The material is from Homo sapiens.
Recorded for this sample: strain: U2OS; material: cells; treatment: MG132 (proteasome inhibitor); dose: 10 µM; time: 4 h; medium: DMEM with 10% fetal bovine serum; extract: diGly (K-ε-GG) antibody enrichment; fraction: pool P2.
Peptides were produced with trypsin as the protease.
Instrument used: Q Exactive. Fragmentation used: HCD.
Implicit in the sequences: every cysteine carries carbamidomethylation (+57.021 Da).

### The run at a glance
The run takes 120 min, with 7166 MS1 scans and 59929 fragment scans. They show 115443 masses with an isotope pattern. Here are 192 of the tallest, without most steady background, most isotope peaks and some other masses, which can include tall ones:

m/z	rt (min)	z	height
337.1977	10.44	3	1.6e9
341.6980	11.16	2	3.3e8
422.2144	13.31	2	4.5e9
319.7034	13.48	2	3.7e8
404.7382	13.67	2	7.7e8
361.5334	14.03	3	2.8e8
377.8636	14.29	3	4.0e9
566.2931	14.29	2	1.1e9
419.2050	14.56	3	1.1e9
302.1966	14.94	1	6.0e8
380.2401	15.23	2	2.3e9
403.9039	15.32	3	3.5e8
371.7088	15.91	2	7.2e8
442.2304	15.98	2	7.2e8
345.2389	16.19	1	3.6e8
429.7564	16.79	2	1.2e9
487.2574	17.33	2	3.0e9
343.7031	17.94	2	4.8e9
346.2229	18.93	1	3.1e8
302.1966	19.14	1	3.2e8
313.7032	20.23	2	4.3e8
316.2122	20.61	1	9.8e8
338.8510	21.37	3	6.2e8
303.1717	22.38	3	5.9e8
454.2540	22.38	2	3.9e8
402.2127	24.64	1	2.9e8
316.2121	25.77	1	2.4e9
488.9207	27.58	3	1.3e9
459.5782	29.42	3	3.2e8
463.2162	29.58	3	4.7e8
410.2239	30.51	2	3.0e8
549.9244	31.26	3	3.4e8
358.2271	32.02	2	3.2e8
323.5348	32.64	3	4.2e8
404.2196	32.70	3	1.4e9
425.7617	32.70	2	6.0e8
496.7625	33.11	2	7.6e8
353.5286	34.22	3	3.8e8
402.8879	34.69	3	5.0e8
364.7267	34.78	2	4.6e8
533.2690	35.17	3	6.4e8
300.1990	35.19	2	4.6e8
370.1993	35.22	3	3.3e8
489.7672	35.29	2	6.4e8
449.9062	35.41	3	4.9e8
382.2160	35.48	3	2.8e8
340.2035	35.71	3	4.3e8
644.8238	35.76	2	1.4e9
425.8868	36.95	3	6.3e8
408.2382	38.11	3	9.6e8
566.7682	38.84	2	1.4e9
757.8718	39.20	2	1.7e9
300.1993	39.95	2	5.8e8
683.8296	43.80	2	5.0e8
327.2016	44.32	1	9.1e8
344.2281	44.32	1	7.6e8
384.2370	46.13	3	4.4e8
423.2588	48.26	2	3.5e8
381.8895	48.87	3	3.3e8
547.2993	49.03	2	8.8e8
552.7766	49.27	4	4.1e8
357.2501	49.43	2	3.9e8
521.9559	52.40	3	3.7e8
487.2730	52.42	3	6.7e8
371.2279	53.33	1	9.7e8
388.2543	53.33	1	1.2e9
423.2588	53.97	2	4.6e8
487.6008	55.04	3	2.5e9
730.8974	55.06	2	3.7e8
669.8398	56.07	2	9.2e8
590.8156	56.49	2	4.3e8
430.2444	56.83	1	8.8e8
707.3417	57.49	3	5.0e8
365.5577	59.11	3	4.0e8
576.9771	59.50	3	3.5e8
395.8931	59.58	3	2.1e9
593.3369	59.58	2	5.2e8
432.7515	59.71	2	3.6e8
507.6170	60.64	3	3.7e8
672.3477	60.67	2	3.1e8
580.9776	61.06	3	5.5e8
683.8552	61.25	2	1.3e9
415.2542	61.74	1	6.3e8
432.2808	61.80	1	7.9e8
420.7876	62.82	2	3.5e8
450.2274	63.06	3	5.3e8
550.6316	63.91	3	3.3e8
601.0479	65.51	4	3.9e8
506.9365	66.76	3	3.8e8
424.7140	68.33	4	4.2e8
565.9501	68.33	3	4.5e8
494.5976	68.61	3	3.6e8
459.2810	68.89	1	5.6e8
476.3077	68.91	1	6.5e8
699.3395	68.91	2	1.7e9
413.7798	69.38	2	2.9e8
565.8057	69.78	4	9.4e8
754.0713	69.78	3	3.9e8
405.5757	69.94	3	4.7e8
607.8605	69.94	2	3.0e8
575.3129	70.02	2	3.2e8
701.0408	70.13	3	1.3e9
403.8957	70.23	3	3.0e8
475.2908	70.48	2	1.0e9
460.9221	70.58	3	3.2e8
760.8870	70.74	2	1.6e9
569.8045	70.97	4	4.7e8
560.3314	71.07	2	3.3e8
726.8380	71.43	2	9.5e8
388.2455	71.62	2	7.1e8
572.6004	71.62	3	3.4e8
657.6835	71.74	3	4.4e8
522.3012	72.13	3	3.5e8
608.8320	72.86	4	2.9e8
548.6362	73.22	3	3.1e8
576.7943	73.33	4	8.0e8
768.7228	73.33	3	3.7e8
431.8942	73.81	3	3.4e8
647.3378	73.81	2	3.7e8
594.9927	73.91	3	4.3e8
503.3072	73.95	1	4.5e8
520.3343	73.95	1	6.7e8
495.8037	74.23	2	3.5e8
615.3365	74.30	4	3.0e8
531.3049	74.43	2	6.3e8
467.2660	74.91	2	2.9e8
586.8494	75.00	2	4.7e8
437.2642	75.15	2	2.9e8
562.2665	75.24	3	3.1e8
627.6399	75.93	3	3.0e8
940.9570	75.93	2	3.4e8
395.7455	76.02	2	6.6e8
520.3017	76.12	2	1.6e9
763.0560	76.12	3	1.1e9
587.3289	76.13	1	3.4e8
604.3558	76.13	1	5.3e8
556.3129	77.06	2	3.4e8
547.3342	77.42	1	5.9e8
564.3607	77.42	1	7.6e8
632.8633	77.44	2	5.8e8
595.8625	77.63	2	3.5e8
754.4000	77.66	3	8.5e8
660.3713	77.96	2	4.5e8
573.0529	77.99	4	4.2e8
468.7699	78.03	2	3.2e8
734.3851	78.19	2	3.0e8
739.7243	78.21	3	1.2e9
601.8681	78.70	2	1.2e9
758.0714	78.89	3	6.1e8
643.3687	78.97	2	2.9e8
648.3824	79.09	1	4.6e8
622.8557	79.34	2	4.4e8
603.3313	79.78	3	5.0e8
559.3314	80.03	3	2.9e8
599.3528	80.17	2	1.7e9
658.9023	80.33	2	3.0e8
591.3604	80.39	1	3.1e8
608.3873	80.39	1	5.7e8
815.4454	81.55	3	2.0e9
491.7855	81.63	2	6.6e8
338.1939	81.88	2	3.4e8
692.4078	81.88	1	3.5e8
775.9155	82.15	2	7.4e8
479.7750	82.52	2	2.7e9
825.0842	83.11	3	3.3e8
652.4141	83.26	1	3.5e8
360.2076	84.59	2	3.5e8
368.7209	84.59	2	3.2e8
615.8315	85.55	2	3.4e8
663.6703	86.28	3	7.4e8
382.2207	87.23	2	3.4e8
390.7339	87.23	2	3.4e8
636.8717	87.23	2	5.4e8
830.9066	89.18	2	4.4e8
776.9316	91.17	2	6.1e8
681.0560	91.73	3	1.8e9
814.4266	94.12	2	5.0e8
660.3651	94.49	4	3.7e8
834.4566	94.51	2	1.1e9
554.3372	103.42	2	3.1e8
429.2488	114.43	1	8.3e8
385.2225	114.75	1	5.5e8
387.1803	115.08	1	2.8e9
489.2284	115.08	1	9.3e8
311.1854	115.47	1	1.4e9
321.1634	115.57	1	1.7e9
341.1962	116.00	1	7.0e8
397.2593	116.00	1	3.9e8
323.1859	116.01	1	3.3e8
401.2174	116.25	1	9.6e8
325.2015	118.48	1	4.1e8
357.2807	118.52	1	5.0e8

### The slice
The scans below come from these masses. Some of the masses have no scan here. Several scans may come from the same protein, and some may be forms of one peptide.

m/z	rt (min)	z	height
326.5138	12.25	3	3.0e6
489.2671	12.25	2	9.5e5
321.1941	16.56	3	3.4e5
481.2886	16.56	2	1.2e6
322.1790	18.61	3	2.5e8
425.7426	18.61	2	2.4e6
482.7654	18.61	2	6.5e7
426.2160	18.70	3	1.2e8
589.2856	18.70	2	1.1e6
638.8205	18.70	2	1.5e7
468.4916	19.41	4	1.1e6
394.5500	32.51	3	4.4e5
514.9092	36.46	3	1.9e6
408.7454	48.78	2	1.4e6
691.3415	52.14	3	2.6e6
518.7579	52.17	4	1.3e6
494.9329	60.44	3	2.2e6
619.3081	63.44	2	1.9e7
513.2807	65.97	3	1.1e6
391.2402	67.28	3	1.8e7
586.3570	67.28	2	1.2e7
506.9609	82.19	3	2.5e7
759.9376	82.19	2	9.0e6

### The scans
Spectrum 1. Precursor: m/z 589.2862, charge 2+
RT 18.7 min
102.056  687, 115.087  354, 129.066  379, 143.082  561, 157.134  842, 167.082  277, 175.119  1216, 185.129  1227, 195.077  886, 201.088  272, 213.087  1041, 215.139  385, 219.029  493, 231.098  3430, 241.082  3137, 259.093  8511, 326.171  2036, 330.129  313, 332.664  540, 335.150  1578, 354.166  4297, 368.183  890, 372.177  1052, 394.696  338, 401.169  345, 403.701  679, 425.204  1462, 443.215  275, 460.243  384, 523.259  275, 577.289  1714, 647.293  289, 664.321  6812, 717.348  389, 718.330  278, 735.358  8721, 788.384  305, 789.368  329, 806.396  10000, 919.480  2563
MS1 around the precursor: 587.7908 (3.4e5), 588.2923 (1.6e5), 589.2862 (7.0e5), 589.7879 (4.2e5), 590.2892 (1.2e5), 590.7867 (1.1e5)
Possible identities:
1) EEIAASK[+114.0429]CR, very high, 99%
Fragment assignments: 102.056 is a1 | 115.087 is int(AA-CO) | 143.082 is int(AA) | 157.134 is int(IA-CO) | 175.119 is y1 | 185.129 is int(IA) | 231.098 is a2 | 241.082 is b2-H2O | 259.093 is b2 | 332.664 is y4++ | 335.150 is y2 | 354.166 is b3-H2O | 368.183 is y5++ | 372.177 is b3 | 394.696 is y6-H2O++ | 403.701 is y6++ | 425.204 is b4-H2O | 443.215 is b4 | 460.243 is y7++ | 577.289 is y3 | 647.293 is y4-NH3 | 664.321 is y4 | 717.348 is y5-H2O | 718.330 is y5-NH3 | 735.358 is y5 | 788.384 is y6-H2O | 789.368 is y6-NH3 | 806.396 is y6 | 919.480 is y7

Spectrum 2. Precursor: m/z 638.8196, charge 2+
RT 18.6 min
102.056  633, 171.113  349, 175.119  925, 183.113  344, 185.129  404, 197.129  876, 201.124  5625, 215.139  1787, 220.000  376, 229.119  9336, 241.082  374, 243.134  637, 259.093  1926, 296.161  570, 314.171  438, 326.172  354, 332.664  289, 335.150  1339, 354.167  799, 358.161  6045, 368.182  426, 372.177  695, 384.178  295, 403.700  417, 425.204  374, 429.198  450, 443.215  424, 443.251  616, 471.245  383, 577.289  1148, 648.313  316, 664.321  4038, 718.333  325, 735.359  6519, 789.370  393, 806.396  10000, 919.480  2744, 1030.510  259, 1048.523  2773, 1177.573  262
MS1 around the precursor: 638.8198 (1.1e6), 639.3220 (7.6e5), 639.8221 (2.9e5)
Relative to scan 1, this peptide measures about 99.07 Da heavier. The two peak together, so the shorter may have broken off the longer in the ion source. Shared peaks include scan 1's y2, y3, y4, y5, y5++, y6, y6++ and y7. Shifted by that mass: scan 1's b2 to 358.161 (b3 here), b3 to 471.245 (b4 here).
Possible identities:
1) VEEIAASK[+114.0429]CR, very high, 99%
Fragment assignments: 102.056 is imm. E | 175.119 is y1 | 185.129 is int(IA) | 201.124 is a2 | 215.139 is int(EI-CO) | 229.119 is b2 | 241.082 is int(EE-H2O) | 243.134 is int(EI) | 259.093 is int(EE) | 296.161 is int(EIA-H2O) | 314.171 is int(EIA) | 335.150 is y2 | 354.167 is int(EEI-H2O) | 358.161 is b3 | 368.182 is y5++ | 372.177 is int(EEI) | 403.700 is y6++ | 443.215 is int(EEIA) | 443.251 is a4 | 471.245 is b4 | 577.289 is y3 | 664.321 is y4 | 718.333 is y5-NH3 | 735.359 is y5 | 789.370 is y6-NH3 | 806.396 is y6 | 919.480 is y7 | 1030.510 is y8-H2O | 1048.523 is y8 | 1177.573 is y9

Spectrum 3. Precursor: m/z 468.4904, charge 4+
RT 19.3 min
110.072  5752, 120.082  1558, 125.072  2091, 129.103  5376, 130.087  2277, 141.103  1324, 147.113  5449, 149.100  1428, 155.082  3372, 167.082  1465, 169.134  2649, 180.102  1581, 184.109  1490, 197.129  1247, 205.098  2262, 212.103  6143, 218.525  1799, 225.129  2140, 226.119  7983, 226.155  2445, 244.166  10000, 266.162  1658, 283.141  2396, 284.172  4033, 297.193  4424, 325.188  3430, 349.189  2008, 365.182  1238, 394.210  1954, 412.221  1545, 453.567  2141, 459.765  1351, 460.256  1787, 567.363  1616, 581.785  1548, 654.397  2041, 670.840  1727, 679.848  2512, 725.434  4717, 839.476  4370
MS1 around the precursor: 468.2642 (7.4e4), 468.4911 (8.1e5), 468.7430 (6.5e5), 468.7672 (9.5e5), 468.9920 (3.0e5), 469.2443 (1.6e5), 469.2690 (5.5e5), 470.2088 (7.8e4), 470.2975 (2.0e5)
Possible identities:
1) PGAVSTPVK[+114.0429]HADDHTPK, very high, 99%
Fragment assignments: 110.072 is imm. H | 129.103 is y1-H2O | 130.087 is y1-NH3 | 147.113 is y1 | 155.082 is b2 | 169.134 is int(PV-CO) | 197.129 is int(PV) | 226.119 is b3 | 226.155 is y2-H2O | 244.166 is y2 | 297.193 is a4 | 325.188 is b4 | 394.210 is b5-H2O | 412.221 is b5 | 453.567 is y11+++ | 581.785 is y9++ | 670.840 is y11-H2O++ | 679.848 is y11++

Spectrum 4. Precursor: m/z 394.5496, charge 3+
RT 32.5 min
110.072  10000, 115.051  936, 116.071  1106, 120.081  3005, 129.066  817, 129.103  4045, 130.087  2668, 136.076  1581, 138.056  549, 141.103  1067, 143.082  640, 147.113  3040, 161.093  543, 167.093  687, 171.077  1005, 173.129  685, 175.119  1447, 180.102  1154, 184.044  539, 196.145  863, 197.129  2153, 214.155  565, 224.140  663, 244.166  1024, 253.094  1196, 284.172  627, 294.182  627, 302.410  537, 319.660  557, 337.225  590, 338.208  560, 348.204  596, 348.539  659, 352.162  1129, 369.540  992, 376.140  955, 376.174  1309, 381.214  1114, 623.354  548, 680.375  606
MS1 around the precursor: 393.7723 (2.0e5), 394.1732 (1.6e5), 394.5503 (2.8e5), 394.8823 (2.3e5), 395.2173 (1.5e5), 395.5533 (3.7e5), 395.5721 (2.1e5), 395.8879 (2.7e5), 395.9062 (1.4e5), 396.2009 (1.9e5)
Possible identities:
1) QILM[+15.9949]GK[+114.0429]SFK, very high, 99%
Fragment assignments: 120.081 is imm. F | 129.103 is y1-H2O | 130.087 is y1-NH3 | 147.113 is y1 | 214.155 is a2 | 224.140 is b2-H2O | 294.182 is y2 | 337.225 is b3-H2O | 338.208 is b3-NH3 | 381.214 is y3 | 623.354 is y4 | 680.375 is y5

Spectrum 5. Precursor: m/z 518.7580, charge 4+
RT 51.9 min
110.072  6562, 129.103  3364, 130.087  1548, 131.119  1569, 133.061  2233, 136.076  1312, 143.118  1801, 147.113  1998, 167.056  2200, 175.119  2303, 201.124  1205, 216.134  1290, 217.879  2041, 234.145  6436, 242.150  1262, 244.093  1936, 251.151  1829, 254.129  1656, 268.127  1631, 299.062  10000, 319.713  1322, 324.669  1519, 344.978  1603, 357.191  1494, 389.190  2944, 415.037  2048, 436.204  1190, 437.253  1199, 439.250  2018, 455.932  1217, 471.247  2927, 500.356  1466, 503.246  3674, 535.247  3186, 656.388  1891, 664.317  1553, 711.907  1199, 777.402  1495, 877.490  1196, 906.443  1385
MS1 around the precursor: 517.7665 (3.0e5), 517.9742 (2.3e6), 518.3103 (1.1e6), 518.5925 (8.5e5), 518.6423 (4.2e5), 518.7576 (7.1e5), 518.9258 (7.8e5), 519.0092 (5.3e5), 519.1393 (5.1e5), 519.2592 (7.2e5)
Possible identities:
1) DQEPSLSSHVDPTK[+114.0429]VYR, high, 90%
Fragment assignments: 110.072 is imm. H | 136.076 is imm. Y | 175.119 is y1 | 244.093 is b2 | 437.253 is y3 | 439.250 is y6++ | 877.490 is y6 | 906.443 is y15-NH3++
Probable second peptide in the scan: HLM[+15.9949]HLELDISDSK, charge 3, m/z 518.59; its peaks: 147.113 is y1 | 234.145 is y2 | 251.151 is b2 | 436.204 is y4 | 535.247 is b4 | 664.317 is y6 | 777.402 is y7

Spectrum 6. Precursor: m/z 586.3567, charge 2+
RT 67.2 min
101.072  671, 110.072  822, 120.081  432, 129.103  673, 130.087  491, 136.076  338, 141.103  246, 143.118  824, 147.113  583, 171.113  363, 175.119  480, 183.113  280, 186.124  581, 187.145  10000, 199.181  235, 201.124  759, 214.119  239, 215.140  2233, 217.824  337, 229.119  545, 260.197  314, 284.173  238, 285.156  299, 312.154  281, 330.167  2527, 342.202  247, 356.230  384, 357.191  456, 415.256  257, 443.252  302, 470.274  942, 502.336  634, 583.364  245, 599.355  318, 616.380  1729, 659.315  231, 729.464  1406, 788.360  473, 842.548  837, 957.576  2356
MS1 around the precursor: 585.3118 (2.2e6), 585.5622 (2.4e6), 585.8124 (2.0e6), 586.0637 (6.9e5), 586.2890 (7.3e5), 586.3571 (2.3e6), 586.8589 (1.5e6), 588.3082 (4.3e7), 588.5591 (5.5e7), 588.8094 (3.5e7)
Possible identities:
1) TLDLINK[+114.0429]LK, very high, 99%
Fragment assignments: 129.103 is y1-H2O | 130.087 is y1-NH3 | 147.113 is y1 | 187.145 is a2 | 201.124 is int(LD-CO) | 215.140 is b2 | 229.119 is int(LD) | 260.197 is y2 | 312.154 is b3-H2O | 330.167 is b3 | 342.202 is int(LDL) | 356.230 is int(K[+114.0429]L) | 357.191 is int(NK[+114.0429]) | 415.256 is a4 | 443.252 is b4 | 470.274 is int(INK[+114.0429]) | 502.336 is y3 | 599.355 is y4-NH3 | 616.380 is y4 | 729.464 is y5 | 842.548 is y6 | 957.576 is y7

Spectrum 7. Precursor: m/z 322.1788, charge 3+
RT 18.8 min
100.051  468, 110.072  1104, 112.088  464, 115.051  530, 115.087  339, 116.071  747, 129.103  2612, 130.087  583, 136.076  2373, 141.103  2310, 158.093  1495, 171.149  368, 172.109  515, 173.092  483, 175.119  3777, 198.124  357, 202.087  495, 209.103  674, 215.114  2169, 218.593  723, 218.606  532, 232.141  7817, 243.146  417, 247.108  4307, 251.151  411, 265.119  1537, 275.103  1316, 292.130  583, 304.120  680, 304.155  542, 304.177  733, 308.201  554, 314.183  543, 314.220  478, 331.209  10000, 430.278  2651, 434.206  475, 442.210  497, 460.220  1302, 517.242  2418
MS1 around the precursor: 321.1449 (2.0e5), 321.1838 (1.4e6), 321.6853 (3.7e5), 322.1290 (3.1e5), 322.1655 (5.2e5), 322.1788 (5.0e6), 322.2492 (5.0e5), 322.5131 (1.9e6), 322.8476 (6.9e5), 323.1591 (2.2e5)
Possible identities:
1) EYK[+114.0429]VVGR, very high, 99%
Fragment assignments: 112.088 is imm. R-NH3 | 136.076 is imm. Y | 158.093 is y1-NH3 | 175.119 is y1 | 215.114 is y2-NH3 | 232.141 is y2 | 265.119 is a2 | 275.103 is b2-H2O | 314.183 is y3-NH3 | 331.209 is y3 | 430.278 is y4 | 517.242 is b3-H2O

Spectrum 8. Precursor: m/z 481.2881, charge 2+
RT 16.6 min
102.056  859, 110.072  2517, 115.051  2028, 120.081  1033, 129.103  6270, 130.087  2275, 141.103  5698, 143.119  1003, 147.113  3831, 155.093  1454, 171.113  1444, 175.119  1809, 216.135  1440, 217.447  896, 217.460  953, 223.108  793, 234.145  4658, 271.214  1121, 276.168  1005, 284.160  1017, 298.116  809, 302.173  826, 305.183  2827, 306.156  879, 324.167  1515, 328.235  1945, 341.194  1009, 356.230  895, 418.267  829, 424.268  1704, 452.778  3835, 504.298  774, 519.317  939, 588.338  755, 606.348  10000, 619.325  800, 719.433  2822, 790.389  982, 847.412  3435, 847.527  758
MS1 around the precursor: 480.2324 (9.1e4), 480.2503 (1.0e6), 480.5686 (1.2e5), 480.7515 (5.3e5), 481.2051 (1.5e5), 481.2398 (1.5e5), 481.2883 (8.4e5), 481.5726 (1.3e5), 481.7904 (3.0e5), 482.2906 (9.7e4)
Possible identities:
1) K[+114.0429]LSTLASK, very high, 99%
Fragment assignments: 129.103 is y1-H2O | 130.087 is y1-NH3 | 147.113 is y1 | 216.135 is y2-H2O | 234.145 is y2 | 284.160 is int(LST-H2O) | 302.173 is int(LST) | 305.183 is y3 | 328.235 is a2 | 356.230 is b2 | 418.267 is y4 | 519.317 is y5 | 588.338 is y6-H2O | 606.348 is y6 | 719.433 is y7

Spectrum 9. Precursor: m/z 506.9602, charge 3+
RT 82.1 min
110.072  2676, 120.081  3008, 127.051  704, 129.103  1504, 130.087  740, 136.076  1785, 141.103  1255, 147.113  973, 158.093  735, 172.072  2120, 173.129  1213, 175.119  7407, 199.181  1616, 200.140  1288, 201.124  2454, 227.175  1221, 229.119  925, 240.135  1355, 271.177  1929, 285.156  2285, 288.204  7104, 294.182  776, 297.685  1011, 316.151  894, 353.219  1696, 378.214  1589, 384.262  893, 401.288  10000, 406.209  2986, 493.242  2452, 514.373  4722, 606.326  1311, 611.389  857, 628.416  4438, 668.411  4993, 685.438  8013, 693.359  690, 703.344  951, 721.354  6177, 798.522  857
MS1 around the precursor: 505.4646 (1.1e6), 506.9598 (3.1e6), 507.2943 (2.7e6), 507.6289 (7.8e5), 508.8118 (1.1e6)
Possible identities:
1) K[+114.0429]YSLDIGNLLLR, very high, 99%
Fragment assignments: 136.076 is imm. Y | 158.093 is y1-NH3 | 172.072 is int(GN) | 173.129 is int(SL-CO) | 175.119 is y1 | 199.181 is int(LL-CO) | 201.124 is int(SL) | 227.175 is int(LL) | 229.119 is int(LD) | 271.177 is y2-NH3 | 285.156 is int(IGN) | 288.204 is y2 | 316.151 is int(SLD) | 378.214 is a2 | 384.262 is y3-NH3 | 401.288 is y3 | 406.209 is b2 | 493.242 is b3 | 514.373 is y4 | 606.326 is b4 | 611.389 is y5-NH3 | 628.416 is y5 | 668.411 is y6-NH3 | 685.438 is y6 | 693.359 is a5 | 703.344 is b5-H2O | 721.354 is b5 | 798.522 is y7

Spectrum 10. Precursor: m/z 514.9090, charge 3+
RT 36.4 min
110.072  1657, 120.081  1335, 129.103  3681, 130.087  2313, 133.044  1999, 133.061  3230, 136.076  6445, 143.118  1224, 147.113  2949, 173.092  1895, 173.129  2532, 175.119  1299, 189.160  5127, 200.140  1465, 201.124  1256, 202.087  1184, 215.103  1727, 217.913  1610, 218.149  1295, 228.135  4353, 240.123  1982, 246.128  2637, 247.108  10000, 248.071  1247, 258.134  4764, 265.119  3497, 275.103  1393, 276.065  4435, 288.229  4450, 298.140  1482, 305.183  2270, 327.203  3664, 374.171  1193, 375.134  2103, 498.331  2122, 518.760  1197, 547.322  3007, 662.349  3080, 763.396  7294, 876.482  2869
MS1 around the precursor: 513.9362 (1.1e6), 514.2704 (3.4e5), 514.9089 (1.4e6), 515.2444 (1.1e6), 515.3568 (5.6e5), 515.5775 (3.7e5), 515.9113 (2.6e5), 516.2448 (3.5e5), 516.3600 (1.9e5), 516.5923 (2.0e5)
Possible identities:
1) EYVDCLTDK[+114.0429]SAK, very high, 99%
Fragment assignments: 129.103 is y1-H2O | 130.087 is y1-NH3 | 133.044 is imm. C(cam) | 136.076 is imm. Y | 147.113 is y1 | 200.140 is y2-H2O | 201.124 is y2-NH3 | 218.149 is y2 | 265.119 is a2 | 275.103 is b2-H2O | 305.183 is y3 | 374.171 is b3-H2O | 375.134 is int(VDC) | 518.760 is y8++ | 547.322 is y4 | 662.349 is y5 | 763.396 is y6 | 876.482 is y7

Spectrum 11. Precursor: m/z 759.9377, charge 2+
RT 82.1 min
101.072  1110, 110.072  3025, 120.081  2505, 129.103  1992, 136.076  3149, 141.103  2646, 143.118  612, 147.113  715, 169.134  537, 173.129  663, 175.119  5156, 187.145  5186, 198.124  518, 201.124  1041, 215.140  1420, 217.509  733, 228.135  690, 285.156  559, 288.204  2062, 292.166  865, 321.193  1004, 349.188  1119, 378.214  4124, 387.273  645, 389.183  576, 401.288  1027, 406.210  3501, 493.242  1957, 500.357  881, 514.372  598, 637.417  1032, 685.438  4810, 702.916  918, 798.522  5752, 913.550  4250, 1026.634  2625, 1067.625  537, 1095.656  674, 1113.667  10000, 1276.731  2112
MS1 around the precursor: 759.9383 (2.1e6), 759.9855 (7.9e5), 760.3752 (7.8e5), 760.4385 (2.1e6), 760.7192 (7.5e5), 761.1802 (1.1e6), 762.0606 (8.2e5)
The same neutral mass as scan 9, in a different charge state and at about the same time. Recurring here: that scan's b2, b3, y1, y2, y3, y4, y6 and y7.
Possible identities:
1) K[+114.0429]YSLDIGNLLLR, very high, 99%
Fragment assignments: 136.076 is imm. Y | 173.129 is int(SL-CO) | 175.119 is y1 | 201.124 is int(SL) | 228.135 is int(NL) | 285.156 is int(IGN) | 288.204 is y2 | 378.214 is a2 | 389.183 is b2-NH3 | 401.288 is y3 | 406.210 is b2 | 493.242 is b3 | 514.372 is y4 | 685.438 is y6 | 798.522 is y7 | 913.550 is y8 | 1026.634 is y9 | 1095.656 is y10-H2O | 1113.667 is y10 | 1276.731 is y11

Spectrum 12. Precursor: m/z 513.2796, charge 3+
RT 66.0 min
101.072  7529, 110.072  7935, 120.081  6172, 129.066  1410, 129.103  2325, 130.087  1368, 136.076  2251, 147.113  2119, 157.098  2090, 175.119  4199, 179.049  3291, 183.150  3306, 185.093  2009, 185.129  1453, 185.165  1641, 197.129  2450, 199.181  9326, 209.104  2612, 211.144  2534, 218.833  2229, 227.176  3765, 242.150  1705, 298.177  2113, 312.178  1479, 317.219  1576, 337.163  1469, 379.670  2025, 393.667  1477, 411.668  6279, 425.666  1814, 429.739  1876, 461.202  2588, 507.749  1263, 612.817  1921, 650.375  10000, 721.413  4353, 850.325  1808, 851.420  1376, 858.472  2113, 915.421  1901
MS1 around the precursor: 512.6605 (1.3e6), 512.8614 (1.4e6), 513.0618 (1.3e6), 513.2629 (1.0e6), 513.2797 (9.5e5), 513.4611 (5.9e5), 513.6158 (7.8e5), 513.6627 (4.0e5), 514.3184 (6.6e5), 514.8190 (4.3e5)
Possible identities:
1) LLSPLVM[+15.9949]CGPHGLK, high, 90%
Fragment assignments: 110.072 is imm. H | 129.103 is y1-H2O | 130.087 is y1-NH3 | 147.113 is y1 | 199.181 is a2 | 227.176 is b2 | 298.177 is int(LSP) | 317.219 is y3 | 507.749 is y9++ | 612.817 is y11++ | 851.420 is y8-CH4SO | 915.421 is y8

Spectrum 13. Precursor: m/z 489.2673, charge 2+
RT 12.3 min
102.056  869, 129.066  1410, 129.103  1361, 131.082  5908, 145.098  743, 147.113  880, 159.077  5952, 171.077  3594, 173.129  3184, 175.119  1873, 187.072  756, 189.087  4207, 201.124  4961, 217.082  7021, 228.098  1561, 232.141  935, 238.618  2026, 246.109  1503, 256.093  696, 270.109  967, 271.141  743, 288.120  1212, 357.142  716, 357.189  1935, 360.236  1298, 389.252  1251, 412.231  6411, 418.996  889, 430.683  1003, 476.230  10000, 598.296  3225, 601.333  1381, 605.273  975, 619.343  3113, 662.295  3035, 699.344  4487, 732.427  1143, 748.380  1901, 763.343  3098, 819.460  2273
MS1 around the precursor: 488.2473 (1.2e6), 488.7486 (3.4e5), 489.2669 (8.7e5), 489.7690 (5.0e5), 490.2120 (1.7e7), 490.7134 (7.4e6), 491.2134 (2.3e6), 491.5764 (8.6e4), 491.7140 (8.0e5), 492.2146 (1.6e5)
Possible identities:
1) SASLETK[+114.0429]K, very high, 99%
Fragment assignments: 102.056 is imm. E | 129.103 is y1-H2O | 131.082 is a2 | 147.113 is y1 | 159.077 is b2 | 228.098 is b3-H2O | 246.109 is b3 | 389.252 is y2 | 601.333 is y4-H2O | 619.343 is y4 | 732.427 is y5 | 819.460 is y6
Probable second peptide in the scan: TDTGEPM[+15.9949]GR, charge 2, m/z 490.21; its peaks: 175.119 is y1 | 217.082 is b2 | 232.141 is y2 | 476.230 is y4 | 605.273 is y5 | 662.295 is y6 | 763.343 is y7

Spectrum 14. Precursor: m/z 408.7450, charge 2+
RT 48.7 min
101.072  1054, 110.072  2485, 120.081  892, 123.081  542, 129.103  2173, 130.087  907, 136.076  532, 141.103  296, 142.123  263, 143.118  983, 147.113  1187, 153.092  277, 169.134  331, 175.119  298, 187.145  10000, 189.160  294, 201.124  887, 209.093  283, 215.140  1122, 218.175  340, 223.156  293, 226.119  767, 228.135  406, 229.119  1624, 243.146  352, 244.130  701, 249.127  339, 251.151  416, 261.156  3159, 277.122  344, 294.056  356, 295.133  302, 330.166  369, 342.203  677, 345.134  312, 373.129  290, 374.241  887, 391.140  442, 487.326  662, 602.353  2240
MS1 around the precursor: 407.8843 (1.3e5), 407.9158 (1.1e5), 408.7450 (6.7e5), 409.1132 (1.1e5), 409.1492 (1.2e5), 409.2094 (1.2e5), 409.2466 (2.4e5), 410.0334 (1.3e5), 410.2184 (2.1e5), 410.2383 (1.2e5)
Compared with scan 6, this peptide measures about 355.22 Da lighter. Recurring here: that scan's b2, b3 and y1. Moved by the same mass: that scan's y4 to 261.156 (y2 here), y5 to 374.241 (y3 here), y6 to 487.326 (y4 here), y7 to 602.353 (y5 here).
Possible identities:
1) TLDLINK, very high, 98%
Fragment assignments: 129.103 is y1-H2O | 130.087 is y1-NH3 | 147.113 is y1 | 187.145 is a2 | 201.124 is int(LD-CO) | 215.140 is b2 | 228.135 is int(IN) | 229.119 is int(LD) | 243.146 is y2-H2O | 244.130 is y2-NH3 | 261.156 is y2 | 330.166 is b3 | 342.203 is int(LDL) | 374.241 is y3 | 487.326 is y4 | 602.353 is y5

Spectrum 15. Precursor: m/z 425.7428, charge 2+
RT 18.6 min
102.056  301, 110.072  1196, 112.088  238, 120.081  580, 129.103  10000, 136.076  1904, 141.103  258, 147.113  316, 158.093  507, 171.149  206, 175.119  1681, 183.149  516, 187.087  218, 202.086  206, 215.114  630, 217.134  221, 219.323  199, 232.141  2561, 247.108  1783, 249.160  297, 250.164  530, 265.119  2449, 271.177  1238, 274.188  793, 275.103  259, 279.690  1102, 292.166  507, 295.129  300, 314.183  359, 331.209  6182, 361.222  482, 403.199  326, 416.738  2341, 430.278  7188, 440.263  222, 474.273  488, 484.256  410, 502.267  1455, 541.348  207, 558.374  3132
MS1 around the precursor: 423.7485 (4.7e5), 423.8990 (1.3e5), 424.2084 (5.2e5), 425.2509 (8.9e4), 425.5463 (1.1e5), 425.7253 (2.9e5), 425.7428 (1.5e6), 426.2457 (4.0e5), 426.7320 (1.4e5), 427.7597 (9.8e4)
Compared with scan 7, the neutral mass is about 114.04 Da lighter. The peaks in common include that scan's y1, y2, y3 and y4.
Possible identities:
1) EYKVVGR, very high, 99%
Fragment assignments: 102.056 is a1 | 112.088 is imm. R-NH3 | 136.076 is imm. Y | 158.093 is y1-NH3 | 175.119 is y1 | 215.114 is y2-NH3 | 232.141 is y2 | 265.119 is a2 | 271.177 is y5-NH3++ | 275.103 is b2-H2O | 279.690 is y5++ | 292.166 is int(YK) | 314.183 is y3-NH3 | 331.209 is y3 | 361.222 is y6++ | 403.199 is b3-H2O | 416.738 is parent-H2O++ | 430.278 is y4 | 502.267 is b4-H2O | 541.348 is y5-NH3 | 558.374 is y5

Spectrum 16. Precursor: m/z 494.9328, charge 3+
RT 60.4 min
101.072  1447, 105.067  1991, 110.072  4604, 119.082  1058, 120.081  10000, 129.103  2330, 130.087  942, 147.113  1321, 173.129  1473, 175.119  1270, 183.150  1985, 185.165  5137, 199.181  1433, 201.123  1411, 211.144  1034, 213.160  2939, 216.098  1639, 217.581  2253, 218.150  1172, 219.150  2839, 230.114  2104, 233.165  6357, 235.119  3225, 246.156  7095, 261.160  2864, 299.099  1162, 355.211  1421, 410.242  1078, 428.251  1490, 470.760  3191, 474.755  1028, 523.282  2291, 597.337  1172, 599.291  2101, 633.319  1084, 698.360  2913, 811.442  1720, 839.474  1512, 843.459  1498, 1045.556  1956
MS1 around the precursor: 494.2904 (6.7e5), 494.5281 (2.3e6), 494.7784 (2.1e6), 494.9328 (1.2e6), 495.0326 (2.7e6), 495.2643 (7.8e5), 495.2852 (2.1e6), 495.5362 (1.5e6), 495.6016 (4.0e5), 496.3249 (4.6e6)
Possible identities:
1) DNSILPPLDK[+114.0429]EK, high, 90%
Fragment assignments: 129.103 is y1-H2O | 130.087 is y1-NH3 | 147.113 is y1 | 299.099 is b3-H2O | 470.760 is y7++ | 633.319 is y4 | 843.459 is y6

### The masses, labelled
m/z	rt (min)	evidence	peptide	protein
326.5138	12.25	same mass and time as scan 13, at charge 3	SASLETK[+114.0429]K	TJP1
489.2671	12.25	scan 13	SASLETK[+114.0429]K	TJP1
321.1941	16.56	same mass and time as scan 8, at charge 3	K[+114.0429]LSTLASK	CIP2A
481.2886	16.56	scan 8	K[+114.0429]LSTLASK	CIP2A
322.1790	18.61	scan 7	EYK[+114.0429]VVGR	RPL18A
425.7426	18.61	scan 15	EYKVVGR	RPL18A
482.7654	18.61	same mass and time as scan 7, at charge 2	EYK[+114.0429]VVGR	RPL18A
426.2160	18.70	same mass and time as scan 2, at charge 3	VEEIAASK[+114.0429]CR	RPL18A
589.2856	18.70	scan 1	EEIAASK[+114.0429]CR	RPL18A
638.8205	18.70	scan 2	VEEIAASK[+114.0429]CR	RPL18A
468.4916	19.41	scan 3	PGAVSTPVK[+114.0429]HADDHTPK	TJP1
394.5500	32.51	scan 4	QILM[+15.9949]GK[+114.0429]SFK	ATP8B3
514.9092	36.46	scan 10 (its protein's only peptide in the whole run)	EYVDCLTDK[+114.0429]SAK	IFRD2 (rests on one peptide)
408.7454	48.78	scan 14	TLDLINK	CIP2A
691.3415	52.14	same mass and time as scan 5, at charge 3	DQEPSLSSHVDPTK[+114.0429]VYR	TJP1
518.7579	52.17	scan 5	DQEPSLSSHVDPTK[+114.0429]VYR	TJP1
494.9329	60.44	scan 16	DNSILPPLDK[+114.0429]EK	TJP1
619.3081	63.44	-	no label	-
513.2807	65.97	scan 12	LLSPLVM[+15.9949]CGPHGLK	TJP1
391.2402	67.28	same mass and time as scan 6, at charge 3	TLDLINK[+114.0429]LK	CIP2A
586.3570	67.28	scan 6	TLDLINK[+114.0429]LK	CIP2A
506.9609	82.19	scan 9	K[+114.0429]YSLDIGNLLLR	ATP8B3
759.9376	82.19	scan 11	K[+114.0429]YSLDIGNLLLR	ATP8B3

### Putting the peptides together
- Scans 1, 2, 7 and 15: 3 peptides of Large ribosomal subunit protein eL20 (RPL18A, Q02543). These scans cover residues 9-15 and 129-138 of its 176 residues.
- Scans 3, 5, 12, 13 and 16: 5 peptides of Tight junction protein 1 (TJP1, Q07157). These scans cover residues 349-365, 988-1004, 1276-1283, 1678-1689 and 1693-1706 of its 1748 residues.
- Scans 4, 9 and 11: 2 peptides of Phospholipid-transporting ATPase IK (ATP8B3, O60423). These scans cover residues 220-228 and 326-337 of its 1300 residues.
- Scans 6, 8 and 14: 3 peptides of Protein CIP2A (CIP2A, Q8TCG1). These scans cover residues 482-490 and 629-636 of its 905 residues.